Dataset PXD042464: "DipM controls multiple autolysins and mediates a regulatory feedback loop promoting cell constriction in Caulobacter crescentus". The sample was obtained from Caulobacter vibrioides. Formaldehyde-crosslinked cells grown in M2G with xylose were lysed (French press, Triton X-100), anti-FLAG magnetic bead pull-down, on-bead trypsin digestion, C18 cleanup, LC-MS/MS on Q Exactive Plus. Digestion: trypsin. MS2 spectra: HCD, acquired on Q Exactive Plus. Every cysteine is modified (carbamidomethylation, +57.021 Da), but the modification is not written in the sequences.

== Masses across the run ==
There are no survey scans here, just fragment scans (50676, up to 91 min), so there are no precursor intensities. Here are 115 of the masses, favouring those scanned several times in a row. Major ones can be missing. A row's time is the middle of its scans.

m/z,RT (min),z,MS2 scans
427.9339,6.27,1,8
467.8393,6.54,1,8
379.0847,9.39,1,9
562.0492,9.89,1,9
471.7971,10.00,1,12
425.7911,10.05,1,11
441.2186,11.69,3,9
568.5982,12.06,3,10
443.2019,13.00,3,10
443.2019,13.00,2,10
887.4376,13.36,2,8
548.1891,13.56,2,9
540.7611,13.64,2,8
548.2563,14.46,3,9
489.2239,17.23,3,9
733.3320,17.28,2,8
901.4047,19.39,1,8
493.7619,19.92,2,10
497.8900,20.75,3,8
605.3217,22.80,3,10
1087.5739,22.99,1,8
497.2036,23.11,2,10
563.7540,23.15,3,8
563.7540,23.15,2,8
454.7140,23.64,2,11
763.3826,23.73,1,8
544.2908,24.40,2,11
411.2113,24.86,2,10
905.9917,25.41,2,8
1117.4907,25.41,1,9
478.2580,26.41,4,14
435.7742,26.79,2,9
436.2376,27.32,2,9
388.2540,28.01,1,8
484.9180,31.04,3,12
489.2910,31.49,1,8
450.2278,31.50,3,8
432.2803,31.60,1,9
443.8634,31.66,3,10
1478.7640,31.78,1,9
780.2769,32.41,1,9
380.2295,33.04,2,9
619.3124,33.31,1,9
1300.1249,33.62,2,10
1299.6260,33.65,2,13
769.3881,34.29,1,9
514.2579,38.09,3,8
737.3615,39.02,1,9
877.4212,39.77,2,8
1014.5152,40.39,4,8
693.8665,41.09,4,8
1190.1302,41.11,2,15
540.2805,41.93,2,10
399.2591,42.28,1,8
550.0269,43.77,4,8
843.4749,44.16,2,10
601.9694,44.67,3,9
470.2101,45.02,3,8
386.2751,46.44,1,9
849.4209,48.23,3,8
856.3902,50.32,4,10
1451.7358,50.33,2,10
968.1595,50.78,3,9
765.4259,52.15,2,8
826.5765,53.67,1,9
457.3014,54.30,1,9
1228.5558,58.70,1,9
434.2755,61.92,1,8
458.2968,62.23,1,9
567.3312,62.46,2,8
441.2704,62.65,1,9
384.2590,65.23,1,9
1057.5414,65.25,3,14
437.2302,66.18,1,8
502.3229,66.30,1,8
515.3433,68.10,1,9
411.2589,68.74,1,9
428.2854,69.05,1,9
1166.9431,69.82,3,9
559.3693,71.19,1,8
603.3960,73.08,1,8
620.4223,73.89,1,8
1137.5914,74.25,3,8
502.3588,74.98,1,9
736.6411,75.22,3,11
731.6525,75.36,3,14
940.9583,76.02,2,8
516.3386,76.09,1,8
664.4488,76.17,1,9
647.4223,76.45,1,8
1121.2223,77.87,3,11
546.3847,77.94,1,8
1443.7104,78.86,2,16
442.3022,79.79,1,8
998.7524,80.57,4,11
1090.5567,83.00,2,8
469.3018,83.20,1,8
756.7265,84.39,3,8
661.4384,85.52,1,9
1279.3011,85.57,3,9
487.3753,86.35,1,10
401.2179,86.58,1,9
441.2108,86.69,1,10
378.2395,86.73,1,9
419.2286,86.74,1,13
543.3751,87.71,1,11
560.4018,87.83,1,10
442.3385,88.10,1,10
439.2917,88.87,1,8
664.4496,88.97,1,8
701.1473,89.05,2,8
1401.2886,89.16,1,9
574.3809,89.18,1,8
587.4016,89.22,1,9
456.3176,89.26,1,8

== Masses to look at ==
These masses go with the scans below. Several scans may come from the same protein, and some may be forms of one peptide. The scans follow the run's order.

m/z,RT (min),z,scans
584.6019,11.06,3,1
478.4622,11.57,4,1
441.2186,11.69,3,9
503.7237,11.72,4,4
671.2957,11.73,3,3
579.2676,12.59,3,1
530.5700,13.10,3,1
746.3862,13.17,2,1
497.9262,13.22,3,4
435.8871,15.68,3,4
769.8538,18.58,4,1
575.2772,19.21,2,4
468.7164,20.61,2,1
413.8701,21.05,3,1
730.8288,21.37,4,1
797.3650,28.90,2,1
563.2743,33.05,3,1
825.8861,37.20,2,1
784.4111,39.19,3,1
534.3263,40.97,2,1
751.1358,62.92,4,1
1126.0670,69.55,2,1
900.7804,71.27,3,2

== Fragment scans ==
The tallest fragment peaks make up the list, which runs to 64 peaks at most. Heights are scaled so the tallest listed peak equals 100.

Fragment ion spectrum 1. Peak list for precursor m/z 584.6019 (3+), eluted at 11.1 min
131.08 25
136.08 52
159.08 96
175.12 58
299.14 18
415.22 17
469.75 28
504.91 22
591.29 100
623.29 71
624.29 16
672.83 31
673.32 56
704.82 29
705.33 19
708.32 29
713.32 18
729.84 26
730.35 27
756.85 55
Fragment ions: y1+ (175.12), y11++ (623.29), y12++ (704.82), b2+ (159.08), y11-CH4SO++ (591.29), y12-CH4SO++ (672.83), a2+ (131.08), imm(Y) (136.08)
Suggested sequence: TGANYGADNQM(ox)RPGQR
Reliability: strong, 90%
Other contenders: none found
Protein: Glucoamylase (CCNA_02365, A0A0H3C8W2)

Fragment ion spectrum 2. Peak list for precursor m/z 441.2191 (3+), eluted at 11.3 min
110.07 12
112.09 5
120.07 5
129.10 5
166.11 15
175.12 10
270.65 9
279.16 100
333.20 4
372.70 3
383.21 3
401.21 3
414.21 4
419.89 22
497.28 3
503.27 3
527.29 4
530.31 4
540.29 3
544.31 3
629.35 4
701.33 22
Fragment ions: y1+ (175.12), y2++ (166.11), y4++ (279.16), b5+ (503.27), y4-NH3+ (540.29), y4-NH3++ (270.65), a3+ (333.20), parent-CH4SO+++ (419.89), imm(R-NH3) (112.09)
Suggested sequence: RGFAAM(ox)DPERR
Reliability: strong, 90%
Other contenders: none found
Protein: General stress protein GsiB (CCNA_01236, A0A0H3C7G4)

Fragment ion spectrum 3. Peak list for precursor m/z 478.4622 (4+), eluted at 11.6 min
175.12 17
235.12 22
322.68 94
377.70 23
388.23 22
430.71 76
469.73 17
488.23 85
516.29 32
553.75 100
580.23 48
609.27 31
Fragment ions: y1+ (175.12), y5++ (322.68), y7++ (430.71), y8++ (488.23), y9++ (553.75), b5+ (580.23), y10-NH3++ (609.27), int PH (235.12)
Suggested sequence: SPHEEPQMDTDSERPR
Reliability: strong, 90%
Other contenders: none found
Protein: General stress protein GsiB (CCNA_01236, A0A0H3C7G4)

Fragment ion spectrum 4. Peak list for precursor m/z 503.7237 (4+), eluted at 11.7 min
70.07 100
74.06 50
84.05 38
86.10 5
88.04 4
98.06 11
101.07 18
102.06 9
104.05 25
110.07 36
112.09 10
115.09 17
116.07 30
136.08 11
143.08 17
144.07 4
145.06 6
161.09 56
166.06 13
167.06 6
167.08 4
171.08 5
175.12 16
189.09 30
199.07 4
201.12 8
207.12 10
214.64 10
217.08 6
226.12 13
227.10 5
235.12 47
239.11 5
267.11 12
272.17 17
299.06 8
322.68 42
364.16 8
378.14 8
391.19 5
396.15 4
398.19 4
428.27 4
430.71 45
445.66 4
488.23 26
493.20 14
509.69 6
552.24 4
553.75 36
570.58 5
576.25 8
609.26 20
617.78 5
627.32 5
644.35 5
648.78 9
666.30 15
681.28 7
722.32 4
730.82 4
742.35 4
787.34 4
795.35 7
Compared with scan 3, this peptide measures about 101.05 Da heavier. Shared peaks include scan 3's y1+, y5++, y7++, y8++ and y9++. Moved by the same mass: that scan's b5+ to 681.28 (b6+ here).
Fragment ions: y1+ (175.12), y2+ (272.17), y3+ (428.27), y3++ (214.64), y5+ (644.35), y5++ (322.68), y7++ (430.71), y8++ (488.23), y9++ (553.75), y10++ (617.78), y11++ (666.30), y12++ (730.82), y13++ (795.35), y14+++ (576.25), b2+ (189.09), b5+ (552.24), b6+ (681.28), y5-NH3+ (627.32), y6-NH3+ (742.35), y10-NH3++ (609.26), y12-NH3++ (722.32), b2-H2O+ (171.08), a1+ (74.06), a2+ (161.09), int DT-H2O (199.07), int PH-CO (207.12), int DT (217.08), int PQ (226.12), int EP (227.10), int PH (235.12), int HE-CO (239.11), int HE (267.11), int PHE (364.16), int HEE-H2O (378.14), int HEE (396.15), int PHEE (493.20), imm(P) (70.07), imm(E-H2O) (84.05), imm(D) (88.04), imm(Q) (101.07), imm(E) (102.06), imm(M) (104.05), imm(H) (110.07), imm(R-NH3) (112.09)
Suggested sequence: TSPHEEPQMDTDSERPR
Reliability: very strong, 99%
Other contenders: none found
Protein: General stress protein GsiB (CCNA_01236, A0A0H3C7G4)

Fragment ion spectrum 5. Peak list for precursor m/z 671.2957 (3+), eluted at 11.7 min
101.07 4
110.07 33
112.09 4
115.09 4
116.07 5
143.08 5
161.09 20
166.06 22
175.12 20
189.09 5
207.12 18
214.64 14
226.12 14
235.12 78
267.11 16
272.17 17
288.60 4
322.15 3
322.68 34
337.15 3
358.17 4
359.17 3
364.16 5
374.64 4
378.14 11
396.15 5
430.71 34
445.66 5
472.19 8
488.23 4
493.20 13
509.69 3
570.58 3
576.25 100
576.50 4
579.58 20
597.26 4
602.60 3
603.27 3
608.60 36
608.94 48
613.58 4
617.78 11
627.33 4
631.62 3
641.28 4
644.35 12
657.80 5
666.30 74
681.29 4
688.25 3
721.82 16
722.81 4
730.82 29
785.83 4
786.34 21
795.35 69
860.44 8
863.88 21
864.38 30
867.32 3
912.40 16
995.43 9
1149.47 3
The same neutral mass as scan 4, in a different charge state and at about the same time. The peaks in common include that scan's y5++, y7++, y8++, y10++, y11++, y12++, y13++ and y14+++.
Fragment ions: y1+ (175.12), y2+ (272.17), y3++ (214.64), y5+ (644.35), y5++ (322.68), y7++ (430.71), y8++ (488.23), y10++ (617.78), y11++ (666.30), y12++ (730.82), y13++ (795.35), y14++ (863.88), y14+++ (576.25), y15++ (912.40), y15+++ (608.60), b2+ (189.09), b6+ (681.29), y12-H2O++ (721.82), y13-H2O++ (786.34), a2+ (161.09), int PH-CO (207.12), int PQ (226.12), int PH (235.12), int HE (267.11), int PHE (364.16), int HEE-H2O (378.14), int HEE (396.15), int PQMD (472.19), int PHEE (493.20), imm(Q) (101.07), imm(H) (110.07), imm(R-NH3) (112.09), y15+++ 13C (608.94), y14++ 13C (864.38)
Suggested sequence: TSPHEEPQMDTDSERPR
Reliability: very strong, 99%
Other contenders: none found
Protein: General stress protein GsiB (CCNA_01236, A0A0H3C7G4)

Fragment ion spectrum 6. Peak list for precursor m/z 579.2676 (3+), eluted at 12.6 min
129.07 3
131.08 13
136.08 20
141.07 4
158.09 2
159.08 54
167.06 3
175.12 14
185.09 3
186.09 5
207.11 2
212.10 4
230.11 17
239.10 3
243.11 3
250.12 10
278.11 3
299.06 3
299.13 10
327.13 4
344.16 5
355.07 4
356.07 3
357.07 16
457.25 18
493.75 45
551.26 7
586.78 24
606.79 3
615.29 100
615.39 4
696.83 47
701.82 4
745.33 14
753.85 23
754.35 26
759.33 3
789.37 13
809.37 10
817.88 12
Compared with scan 1, this peptide measures about 16.00 Da lighter. Shared peaks include that scan's b2+ and y1+. Moved by the same mass, divided by the ion's charge: scan 1's y11++ to 615.29, y12++ to 696.83.
Fragment ions: y1+ (175.12), y4+ (457.25), y8++ (493.75), y9++ (551.26), y10++ (586.78), y11++ (615.29), y12++ (696.83), y13++ (753.85), y14++ (789.37), y15++ (817.88), b2+ (159.08), b3+ (230.11), b4+ (344.16), y1-NH3+ (158.09), y13-NH3++ (745.33), y15-NH3++ (809.37), b2-H2O+ (141.07), b3-H2O+ (212.10), b4-NH3+ (327.13), a2+ (131.08), int GA (129.07), int AN (186.09), int NQ (243.11), int NY-CO (250.12), int NY (278.11), imm(Y) (136.08), y13++ 13C (754.35)
Suggested sequence: TGANYGADNQMRPGQR
Reliability: very strong, 99%
Other contenders: none found
Protein: Glucoamylase (CCNA_02365, A0A0H3C8W2)

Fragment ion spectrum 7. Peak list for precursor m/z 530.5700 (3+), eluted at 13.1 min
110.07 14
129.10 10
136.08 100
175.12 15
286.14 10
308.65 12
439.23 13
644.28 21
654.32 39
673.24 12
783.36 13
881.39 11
Fragment ions: y1+ (175.12), y3+ (439.23), y5+ (654.32), y6+ (783.36), b6+ (644.28), imm(H) (110.07), imm(Y) (136.08)
Suggested sequence: TAHNGYYESQTYR
Reliability: strong, 90%
Other contenders: none found
Protein: 17 kDa surface antigen (CCNA_01386, A0A0H3C987)

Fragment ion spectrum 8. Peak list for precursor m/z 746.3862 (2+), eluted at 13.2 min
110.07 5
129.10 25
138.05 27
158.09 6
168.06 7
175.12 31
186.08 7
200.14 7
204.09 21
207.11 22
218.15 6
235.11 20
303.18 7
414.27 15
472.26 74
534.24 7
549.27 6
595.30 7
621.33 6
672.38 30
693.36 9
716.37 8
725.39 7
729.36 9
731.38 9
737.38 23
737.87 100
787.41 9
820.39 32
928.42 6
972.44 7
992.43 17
Fragment ions: y1+ (175.12), y3+ (303.18), y7+ (672.38), y8+ (787.41), y9++ (472.26), b2+ (235.11), b5+ (549.27), b7+ (820.39), b11++ (595.30), y1-NH3+ (158.09), a2+ (207.11), parent-H2O++ (737.38), parent-NH3++ (737.87), int AK (200.14)
Suggested sequence: SFAKDRDLAANAGR
Reliability: strong, 90%
Other contenders: none found
Protein: General stress protein GsiB (CCNA_01236, A0A0H3C7G4)

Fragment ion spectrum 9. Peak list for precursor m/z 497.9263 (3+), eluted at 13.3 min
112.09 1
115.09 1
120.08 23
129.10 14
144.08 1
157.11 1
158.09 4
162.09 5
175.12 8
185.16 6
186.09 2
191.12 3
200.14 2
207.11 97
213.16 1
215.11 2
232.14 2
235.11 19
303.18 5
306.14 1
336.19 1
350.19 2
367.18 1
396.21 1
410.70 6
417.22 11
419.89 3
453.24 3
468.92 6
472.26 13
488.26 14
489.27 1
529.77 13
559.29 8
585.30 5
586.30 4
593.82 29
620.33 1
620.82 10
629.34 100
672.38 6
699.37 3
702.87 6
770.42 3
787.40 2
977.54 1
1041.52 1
The same neutral mass as scan 8, at another charge and at about the same time. Recurring here: scan 8's b2+, y1+, y3+, y7+, y8+ and y9++.
Fragment ions: y1+ (175.12), y2+ (232.14), y3+ (303.18), y4+ (417.22), y5+ (488.26), y6+ (559.29), y7+ (672.38), y8+ (787.40), y9++ (472.26), y10++ (529.77), y11++ (593.82), y11+++ (396.21), y12++ (629.34), y12+++ (419.89), y13++ (702.87), y13+++ (468.92), b2+ (235.11), b3+ (306.14), b7++ (410.70), y1-H2O+ (157.11), y1-NH3+ (158.09), y2-NH3+ (215.11), y11-NH3++ (585.30), y12-H2O++ (620.33), y12-NH3++ (620.82), b11-H2O++ (586.30), a2+ (207.11), int AN (186.09), int AK (200.14), imm(R-NH3) (112.09), imm(F) (120.08)
Suggested sequence: SFAKDRDLAANAGR
Reliability: very strong, 99%
Other contenders: none found
Protein: General stress protein GsiB (CCNA_01236, A0A0H3C7G4)

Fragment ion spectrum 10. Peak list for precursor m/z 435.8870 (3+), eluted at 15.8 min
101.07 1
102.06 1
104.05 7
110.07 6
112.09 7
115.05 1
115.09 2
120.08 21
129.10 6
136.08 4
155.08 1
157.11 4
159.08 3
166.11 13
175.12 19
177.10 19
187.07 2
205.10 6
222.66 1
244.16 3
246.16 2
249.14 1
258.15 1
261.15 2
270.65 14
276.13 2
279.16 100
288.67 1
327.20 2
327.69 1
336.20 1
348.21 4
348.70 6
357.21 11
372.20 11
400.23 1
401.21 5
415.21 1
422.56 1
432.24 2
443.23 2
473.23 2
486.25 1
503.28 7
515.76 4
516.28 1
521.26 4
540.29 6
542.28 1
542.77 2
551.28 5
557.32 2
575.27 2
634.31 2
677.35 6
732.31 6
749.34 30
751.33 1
Compared with scan 2, the neutral mass is about 16.00 Da lighter. Recurring here: that scan's b5+, y1+, y2++ and y4++.
Fragment ions: y1+ (175.12), y2++ (166.11), y4+ (557.32), y4++ (279.16), y8++ (473.23), y10++ (575.27), b4+ (432.24), b5+ (503.28), b6+ (634.31), b7+ (749.34), y1-H2O+ (157.11), y3-NH3+ (443.23), y4-NH3+ (540.29), y4-NH3++ (270.65), b4-NH3+ (415.21), b5-NH3+ (486.25), b7-NH3+ (732.31), int GF-CO (177.10), int GF (205.10), int GFA (276.13), imm(E) (102.06), imm(M) (104.05), imm(R-NH3) (112.09), imm(F) (120.08)
Suggested sequence: RGFAAMDPERR
Reliability: very strong, 99%
Other contenders: none found
Protein: General stress protein GsiB (CCNA_01236, A0A0H3C7G4)

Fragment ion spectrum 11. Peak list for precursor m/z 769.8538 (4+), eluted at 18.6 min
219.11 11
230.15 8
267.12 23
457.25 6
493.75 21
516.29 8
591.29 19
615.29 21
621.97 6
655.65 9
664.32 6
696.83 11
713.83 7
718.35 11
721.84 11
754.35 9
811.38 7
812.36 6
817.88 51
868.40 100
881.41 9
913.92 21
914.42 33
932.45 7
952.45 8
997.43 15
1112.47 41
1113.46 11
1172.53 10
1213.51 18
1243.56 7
Compared with scan 6, the neutral mass is about 1340.61 Da heavier. The peaks in common include that scan's y4+, y8++, y11++, y12++ and y15++.
Fragment ions: y4+ (457.25), y8++ (493.75), y11++ (615.29), y12++ (696.83), y15++ (817.88), y17++ (932.45), y17+++ (621.97), y18+++ (655.65), y23++ (1243.56), b5+ (591.29), b7+ (811.38), b8+ (868.40), b9+ (997.43), b10+ (1112.47), b11+ (1213.51), b13++ (721.84), int TK (230.15)
Suggested sequence: RYGVDGYGEDTKTGANYGADNQMRPGQR
Reliability: strong, 90%
Other contenders: none found
Protein: Glucoamylase (CCNA_02365, A0A0H3C8W2)

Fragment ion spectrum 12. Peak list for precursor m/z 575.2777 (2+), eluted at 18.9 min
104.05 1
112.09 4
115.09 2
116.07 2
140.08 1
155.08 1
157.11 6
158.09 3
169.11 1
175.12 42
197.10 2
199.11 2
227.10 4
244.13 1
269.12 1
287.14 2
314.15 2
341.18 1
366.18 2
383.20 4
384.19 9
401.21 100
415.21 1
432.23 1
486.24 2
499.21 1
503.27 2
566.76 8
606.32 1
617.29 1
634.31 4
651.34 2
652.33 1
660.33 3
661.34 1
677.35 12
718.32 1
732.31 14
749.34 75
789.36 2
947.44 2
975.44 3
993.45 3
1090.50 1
Against scan 10, this peptide measures about 156.10 Da lighter. Shared peaks include that scan's b4+, b5+, b6+, b7+ and y1+. Shifted by that mass: that scan's y4+ to 401.21 (y3+ here).
Fragment ions: y1+ (175.12), y3+ (401.21), y6+ (718.32), y7+ (789.36), y9+ (993.45), b4+ (432.23), b5+ (503.27), b6+ (634.31), b7+ (749.34), b9+ (975.44), y1-H2O+ (157.11), y1-NH3+ (158.09), y2-NH3+ (287.14), y3-H2O+ (383.20), y3-NH3+ (384.19), y4-NH3+ (499.21), b2-NH3+ (197.10), b4-NH3+ (415.21), b5-NH3+ (486.24), b6-NH3+ (617.29), b7-NH3+ (732.31), a6+ (606.32), a9+ (947.44), parent-NH3++ (566.76), int PE-CO (199.11), int PE (227.10), imm(M) (104.05), imm(R-NH3) (112.09)
Suggested sequence: RGFAAMDPER
Reliability: very strong, 99%
Other contenders: none found
Protein: General stress protein GsiB (CCNA_01236, A0A0H3C7G4)

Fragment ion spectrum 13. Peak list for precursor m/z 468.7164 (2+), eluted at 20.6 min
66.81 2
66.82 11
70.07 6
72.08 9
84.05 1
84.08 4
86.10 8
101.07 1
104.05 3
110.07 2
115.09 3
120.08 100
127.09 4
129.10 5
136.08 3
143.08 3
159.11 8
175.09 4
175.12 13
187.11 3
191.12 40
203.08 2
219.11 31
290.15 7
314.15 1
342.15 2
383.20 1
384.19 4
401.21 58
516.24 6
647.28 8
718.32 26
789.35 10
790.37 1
Relative to scan 12, the neutral mass is about 213.12 Da lighter. Shared peaks include scan 12's y1+, y3+, y6+ and y7+. Shifted by that mass: that scan's b4+ to 219.11 (b2+ here), b5+ to 290.15 (b3+ here).
Fragment ions: y1+ (175.12), y3+ (401.21), y4+ (516.24), y5+ (647.28), y6+ (718.32), y7+ (789.35), b2+ (219.11), b3+ (290.15), y3-H2O+ (383.20), y3-NH3+ (384.19), a2+ (191.12), int AA-CO (115.09), int AA (143.08), int AM-CO (175.09), int AM (203.08), imm(P) (70.07), imm(E-H2O) (84.05), imm(M) (104.05), imm(F) (120.08)
Suggested sequence: FAAMDPER
Reliability: very strong, 99%
Other contenders: none found
Protein: General stress protein GsiB (CCNA_01236, A0A0H3C7G4)

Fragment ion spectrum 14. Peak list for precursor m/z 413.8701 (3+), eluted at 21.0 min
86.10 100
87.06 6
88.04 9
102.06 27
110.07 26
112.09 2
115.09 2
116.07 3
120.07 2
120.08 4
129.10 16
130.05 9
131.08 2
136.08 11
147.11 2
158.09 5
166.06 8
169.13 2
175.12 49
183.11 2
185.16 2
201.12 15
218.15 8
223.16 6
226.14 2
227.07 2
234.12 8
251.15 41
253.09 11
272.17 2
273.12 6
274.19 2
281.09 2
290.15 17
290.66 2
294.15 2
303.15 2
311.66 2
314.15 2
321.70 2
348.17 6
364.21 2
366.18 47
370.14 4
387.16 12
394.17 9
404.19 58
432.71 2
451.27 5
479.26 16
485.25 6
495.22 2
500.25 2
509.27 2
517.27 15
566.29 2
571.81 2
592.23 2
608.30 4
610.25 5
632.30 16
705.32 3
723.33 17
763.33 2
Fragment ions: y1+ (175.12), y2+ (290.15), y3+ (404.19), y4+ (517.27), y5+ (632.30), b2+ (251.15), b3+ (366.18), b4+ (479.26), b5+ (608.30), b6+ (723.33), y1-NH3+ (158.09), y2-NH3+ (273.12), y3-NH3+ (387.16), y4-NH3+ (500.25), b3-H2O+ (348.17), b6-H2O+ (705.32), a2+ (223.16), a4+ (451.27), int HD (253.09), imm(L/I) (86.10), imm(N) (87.06), imm(D) (88.04), imm(E) (102.06), imm(H) (110.07), imm(R-NH3) (112.09)
Suggested sequence: LHDLEDLNDR
Reliability: very strong, 99%
Other contenders: none found
Protein: phosphoenolpyruvate--protein phosphotransferase (ptsP, A0A0H3C823)

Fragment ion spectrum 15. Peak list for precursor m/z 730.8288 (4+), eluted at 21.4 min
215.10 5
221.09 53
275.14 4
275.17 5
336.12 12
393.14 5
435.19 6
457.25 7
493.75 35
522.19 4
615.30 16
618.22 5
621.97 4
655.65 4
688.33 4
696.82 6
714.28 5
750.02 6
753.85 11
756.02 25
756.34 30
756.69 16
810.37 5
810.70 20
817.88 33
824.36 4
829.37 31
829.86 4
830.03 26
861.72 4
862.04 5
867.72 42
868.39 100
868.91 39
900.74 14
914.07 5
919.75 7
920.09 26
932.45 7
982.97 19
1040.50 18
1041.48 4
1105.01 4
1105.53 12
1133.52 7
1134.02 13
Compared with scan 11, this peptide measures about 156.10 Da lighter. The peaks in common include that scan's y4+, y8++, y11++, y12++, y15++, y17++, y17+++ and y18+++. Moved by the same mass: that scan's b5+ to 435.19 (b4+ here).
Fragment ions: y4+ (457.25), y8++ (493.75), y11++ (615.30), y12++ (696.82), y13++ (753.85), y15++ (817.88), y16++ (868.39), y17++ (932.45), y17+++ (621.97), y18++ (982.97), y18+++ (655.65), y19++ (1040.50), y20++ (1105.01), y21++ (1133.52), y21+++ (756.02), y22+++ (810.37), y23+++ (829.37), y24+++ (867.72), y25+++ (900.74), y26+++ (919.75), b2+ (221.09), b4+ (435.19), int VD (215.10), int DGY (336.12), int DGYG (393.14), y21++ 13C (1134.02)
Suggested sequence: YGVDGYGEDTKTGANYGADNQMRPGQR
Reliability: very strong, 99%
Other contenders: none found
Protein: Glucoamylase (CCNA_02365, A0A0H3C8W2)

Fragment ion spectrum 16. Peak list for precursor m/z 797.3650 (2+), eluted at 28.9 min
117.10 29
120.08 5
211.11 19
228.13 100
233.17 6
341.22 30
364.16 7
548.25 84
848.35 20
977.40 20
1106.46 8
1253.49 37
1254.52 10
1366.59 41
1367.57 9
Fragment ions: y3+ (364.16), y5+ (548.25), y8+ (848.35), y9+ (977.40), y12+ (1366.59), b2+ (228.13), b3+ (341.22), b2-NH3+ (211.11), imm(F) (120.08)
Suggested sequence: VQLFEEGQDPSGCK
Reliability: very strong, 99%
Other contenders: none found
Protein: Uncharacterized protein (CCNA_01632, A0A0H3C9X1)

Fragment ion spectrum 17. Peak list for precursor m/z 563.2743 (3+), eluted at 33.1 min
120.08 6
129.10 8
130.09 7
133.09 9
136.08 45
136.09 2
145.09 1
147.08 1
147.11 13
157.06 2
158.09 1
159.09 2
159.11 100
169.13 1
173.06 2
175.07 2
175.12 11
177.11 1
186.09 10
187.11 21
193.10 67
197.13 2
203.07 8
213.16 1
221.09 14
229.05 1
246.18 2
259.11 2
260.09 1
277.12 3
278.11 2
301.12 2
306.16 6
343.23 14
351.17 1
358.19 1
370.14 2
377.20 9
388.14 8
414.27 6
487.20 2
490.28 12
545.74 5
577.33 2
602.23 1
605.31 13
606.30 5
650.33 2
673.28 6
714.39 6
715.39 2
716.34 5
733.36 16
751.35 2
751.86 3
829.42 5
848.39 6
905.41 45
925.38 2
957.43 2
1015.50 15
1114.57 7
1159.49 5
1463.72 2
Fragment ions: y1+ (147.11), y2+ (246.18), y3+ (343.23), y4+ (414.27), y5+ (577.33), y6+ (714.39), y7+ (829.42), y8+ (1015.50), y9+ (1114.57), y11++ (650.33), y13++ (751.35), b2+ (187.11), y1-H2O+ (129.10), y1-NH3+ (130.09), a2+ (159.11), int GQ-CO (158.09), int PV-CO (169.13), int DG (173.06), int SD-CO (175.07), int GQ (186.09), int PV (197.13), int SD (203.07), int SDG (260.09), int DGQ (301.12), int SDGQ (388.14), int WDHY (602.23), imm(Y) (136.08), imm(W) (159.09), y13++ 13C (751.86)
Suggested sequence: SVSDGQVWDHYAPVK
Reliability: very strong, 99%
Other contenders: none found
Protein: Glucoamylase (CCNA_02365, A0A0H3C8W2)
Likely co-fragmented peptide: GYGDQDLAMR [z=2] - y1+ (175.12), b2+ (221.09), b3+ (278.11), y2+ (306.16), y3+ (377.20), y4+ (490.28), y5+ (605.31), y6+ (733.36), y7+ (848.39), y8+ (905.41)

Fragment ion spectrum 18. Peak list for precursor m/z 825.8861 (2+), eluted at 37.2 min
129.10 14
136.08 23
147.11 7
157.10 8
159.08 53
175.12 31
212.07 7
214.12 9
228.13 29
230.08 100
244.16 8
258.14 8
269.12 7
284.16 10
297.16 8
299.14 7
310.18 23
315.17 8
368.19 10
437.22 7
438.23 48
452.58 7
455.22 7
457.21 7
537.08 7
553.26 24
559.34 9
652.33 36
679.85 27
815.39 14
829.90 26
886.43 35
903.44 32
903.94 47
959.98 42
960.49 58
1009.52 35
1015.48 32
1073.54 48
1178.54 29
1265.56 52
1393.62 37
Fragment ions: y1+ (147.11), y2+ (310.18), y4+ (438.23), y5+ (553.26), y6+ (652.33), y7+ (815.39), y8+ (886.43), y9+ (1015.48), y10+ (1178.54), y11+ (1265.56), y13+ (1393.62), b2+ (159.08), b3+ (258.14), b4+ (315.17), y1-H2O+ (129.10), b4-H2O+ (297.16), b5-H2O+ (368.19), b6-H2O+ (455.22), int GV (157.10), int GVG (214.12), int VGA (228.13), imm(Y) (136.08)
Suggested sequence: TGVGASYEAYVDGAYK
Reliability: very strong, 99%
Other contenders: none found
Protein: Glucoamylase (CCNA_02365, A0A0H3C8W2)

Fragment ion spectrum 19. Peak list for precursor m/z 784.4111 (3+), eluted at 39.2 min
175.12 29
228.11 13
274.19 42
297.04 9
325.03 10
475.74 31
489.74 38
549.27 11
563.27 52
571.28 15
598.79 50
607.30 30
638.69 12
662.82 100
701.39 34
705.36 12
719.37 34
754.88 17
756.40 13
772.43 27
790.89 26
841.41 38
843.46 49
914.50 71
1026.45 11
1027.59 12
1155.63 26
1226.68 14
Fragment ions: y1+ (175.12), y7+ (701.39), y8+ (772.43), y9+ (843.46), y10+ (914.50), y11+ (1027.59), y12+ (1155.63), y13+ (1226.68), b5+ (571.28), b9+ (841.41), b10++ (489.74), b11++ (563.27), b12++ (598.79), b13++ (662.82), b14++ (719.37), b15++ (754.88)
Suggested sequence: LRDADAAAGHFAQIAAAGASPITR
Reliability: weak, 40%
Other contenders: none found

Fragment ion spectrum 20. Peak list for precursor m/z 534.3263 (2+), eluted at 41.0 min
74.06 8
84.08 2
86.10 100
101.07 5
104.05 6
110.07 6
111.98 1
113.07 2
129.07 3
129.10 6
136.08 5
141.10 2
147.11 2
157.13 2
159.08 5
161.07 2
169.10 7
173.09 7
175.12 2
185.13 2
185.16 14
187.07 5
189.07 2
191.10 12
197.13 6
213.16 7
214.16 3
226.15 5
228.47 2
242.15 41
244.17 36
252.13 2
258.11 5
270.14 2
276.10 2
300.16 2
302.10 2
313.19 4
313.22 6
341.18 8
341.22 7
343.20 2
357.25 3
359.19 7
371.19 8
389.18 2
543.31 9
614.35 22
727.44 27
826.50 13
Fragment ions: y1+ (147.11), y2+ (244.17), y3+ (357.25), y5+ (543.31), y6+ (614.35), y7+ (727.44), y8+ (826.50), b2+ (129.07), b3+ (242.15), b4+ (341.22), y1-H2O+ (129.10), y2-H2O+ (226.15), a2+ (101.07), a3+ (214.16), a4+ (313.22), int AI-CO (157.13), int GE-CO (159.08), int AI (185.13), int IV-CO (185.16), int GE (187.07), int IV (213.16), int AGE (258.11), int GEL (300.16), int LAGE (371.19), imm(K-NH3) (84.08), imm(L/I) (86.10)
Suggested sequence: GAIVLAGELPK
Reliability: very strong, 99%
Other contenders: none found
Protein: Glucoamylase (CCNA_02365, A0A0H3C8W2)

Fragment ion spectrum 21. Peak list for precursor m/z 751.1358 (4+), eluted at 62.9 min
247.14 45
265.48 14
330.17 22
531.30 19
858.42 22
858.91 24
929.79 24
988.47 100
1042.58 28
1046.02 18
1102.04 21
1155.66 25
Fragment ions: y16++ (988.47), y24+++ (929.79), b3+ (330.17)
Suggested sequence: TLDLGGDKLLPYMELEREDNPALGWR
Reliability: weak, 60%
Other contenders: none found
Protein: phosphoenolpyruvate--protein phosphotransferase (ptsP, A0A0H3C823), if the peptide is right

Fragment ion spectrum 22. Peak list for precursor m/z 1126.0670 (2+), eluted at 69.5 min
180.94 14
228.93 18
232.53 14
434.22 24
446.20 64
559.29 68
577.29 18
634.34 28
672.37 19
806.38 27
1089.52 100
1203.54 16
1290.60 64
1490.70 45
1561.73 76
Fragment ions: y4+ (434.22), y6+ (634.34), y8+ (806.38), y10+ (1089.52), y11+ (1203.54), y12+ (1290.60), y14+ (1490.70), y15+ (1561.73), b6+ (577.29), b5-H2O+ (446.20), b6-H2O+ (559.29), b7-H2O+ (672.37)
Suggested sequence: TYAGALIASLSNPWGDTVDATK
Reliability: strong, 90%
Other contenders: none found
Protein: Glucoamylase (CCNA_02365, A0A0H3C8W2)

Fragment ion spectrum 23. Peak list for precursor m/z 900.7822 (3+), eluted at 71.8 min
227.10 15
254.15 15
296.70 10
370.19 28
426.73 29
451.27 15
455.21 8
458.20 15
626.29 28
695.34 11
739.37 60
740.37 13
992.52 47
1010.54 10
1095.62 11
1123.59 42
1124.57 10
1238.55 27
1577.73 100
Fragment ions: y3+ (451.27), y5+ (695.34), y10+ (1238.55), y13+ (1577.73), b4+ (458.20), b6+ (626.29), b7+ (739.37), b7++ (370.19), b8++ (426.73), b10+ (1010.54), b11+ (1123.59), b10-H2O+ (992.52), a11+ (1095.62), int PE (227.10), int PEID (455.21)
Suggested sequence: RADDPAILASLPEIDDEALEDLYR
Reliability: strong, 90%
Other contenders: none found
Protein: Glucoamylase (CCNA_02365, A0A0H3C8W2)

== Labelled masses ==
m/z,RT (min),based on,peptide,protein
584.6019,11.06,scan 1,TGANYGADNQM(ox)RPGQR,Glucoamylase (A0A0H3C8W2)
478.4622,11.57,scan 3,SPHEEPQMDTDSERPR,General stress protein GsiB (A0A0H3C7G4)
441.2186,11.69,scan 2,RGFAAM(ox)DPERR,General stress protein GsiB (A0A0H3C7G4)
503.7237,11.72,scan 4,TSPHEEPQMDTDSERPR,General stress protein GsiB (A0A0H3C7G4)
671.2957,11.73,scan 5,TSPHEEPQMDTDSERPR,General stress protein GsiB (A0A0H3C7G4)
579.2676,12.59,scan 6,TGANYGADNQMRPGQR,Glucoamylase (A0A0H3C8W2)
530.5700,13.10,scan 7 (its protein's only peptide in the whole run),TAHNGYYESQTYR,17 kDa surface antigen (A0A0H3C987) (rests on one peptide)
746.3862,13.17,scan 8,SFAKDRDLAANAGR,General stress protein GsiB (A0A0H3C7G4)
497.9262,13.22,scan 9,SFAKDRDLAANAGR,General stress protein GsiB (A0A0H3C7G4)
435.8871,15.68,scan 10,RGFAAMDPERR,General stress protein GsiB (A0A0H3C7G4)
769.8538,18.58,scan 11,RYGVDGYGEDTKTGANYGADNQMRPGQR,Glucoamylase (A0A0H3C8W2)
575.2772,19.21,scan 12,RGFAAMDPER,General stress protein GsiB (A0A0H3C7G4)
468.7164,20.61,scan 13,FAAMDPER,General stress protein GsiB (A0A0H3C7G4)
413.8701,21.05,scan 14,LHDLEDLNDR,ptsP
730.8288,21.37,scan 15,YGVDGYGEDTKTGANYGADNQMRPGQR,Glucoamylase (A0A0H3C8W2)
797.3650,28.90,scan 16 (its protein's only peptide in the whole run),VQLFEEGQDPSGCK,Uncharacterized protein (A0A0H3C9X1) (rests on one peptide)
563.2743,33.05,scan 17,SVSDGQVWDHYAPVK,Glucoamylase (A0A0H3C8W2)
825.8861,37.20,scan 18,TGVGASYEAYVDGAYK,Glucoamylase (A0A0H3C8W2)
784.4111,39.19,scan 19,LRDADAAAGHFAQIAAAGASPITR (only a guess),-
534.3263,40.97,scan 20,GAIVLAGELPK,Glucoamylase (A0A0H3C8W2)
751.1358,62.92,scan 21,TLDLGGDKLLPYMELEREDNPALGWR (uncertain),"ptsP, if the peptide is right"
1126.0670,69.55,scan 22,TYAGALIASLSNPWGDTVDATK,Glucoamylase (A0A0H3C8W2)
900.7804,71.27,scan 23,RADDPAILASLPEIDDEALEDLYR,Glucoamylase (A0A0H3C8W2)

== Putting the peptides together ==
- Scans 1, 6, 11, 15, 17, 18, 20, 22 and 23: 8 peptides of Glucoamylase (CCNA_02365, A0A0H3C8W2). These scans cover residues 33-48, 229-239, 325-346, 591-614, 633-660 and 752-766 of its 771 residues.
- Scans 2, 3, 4, 5, 8, 9, 10, 12 and 13: 6 peptides of General stress protein GsiB (CCNA_01236, A0A0H3C7G4). These scans cover residues 2-18, 21-31 and 48-61 of its 77 residues.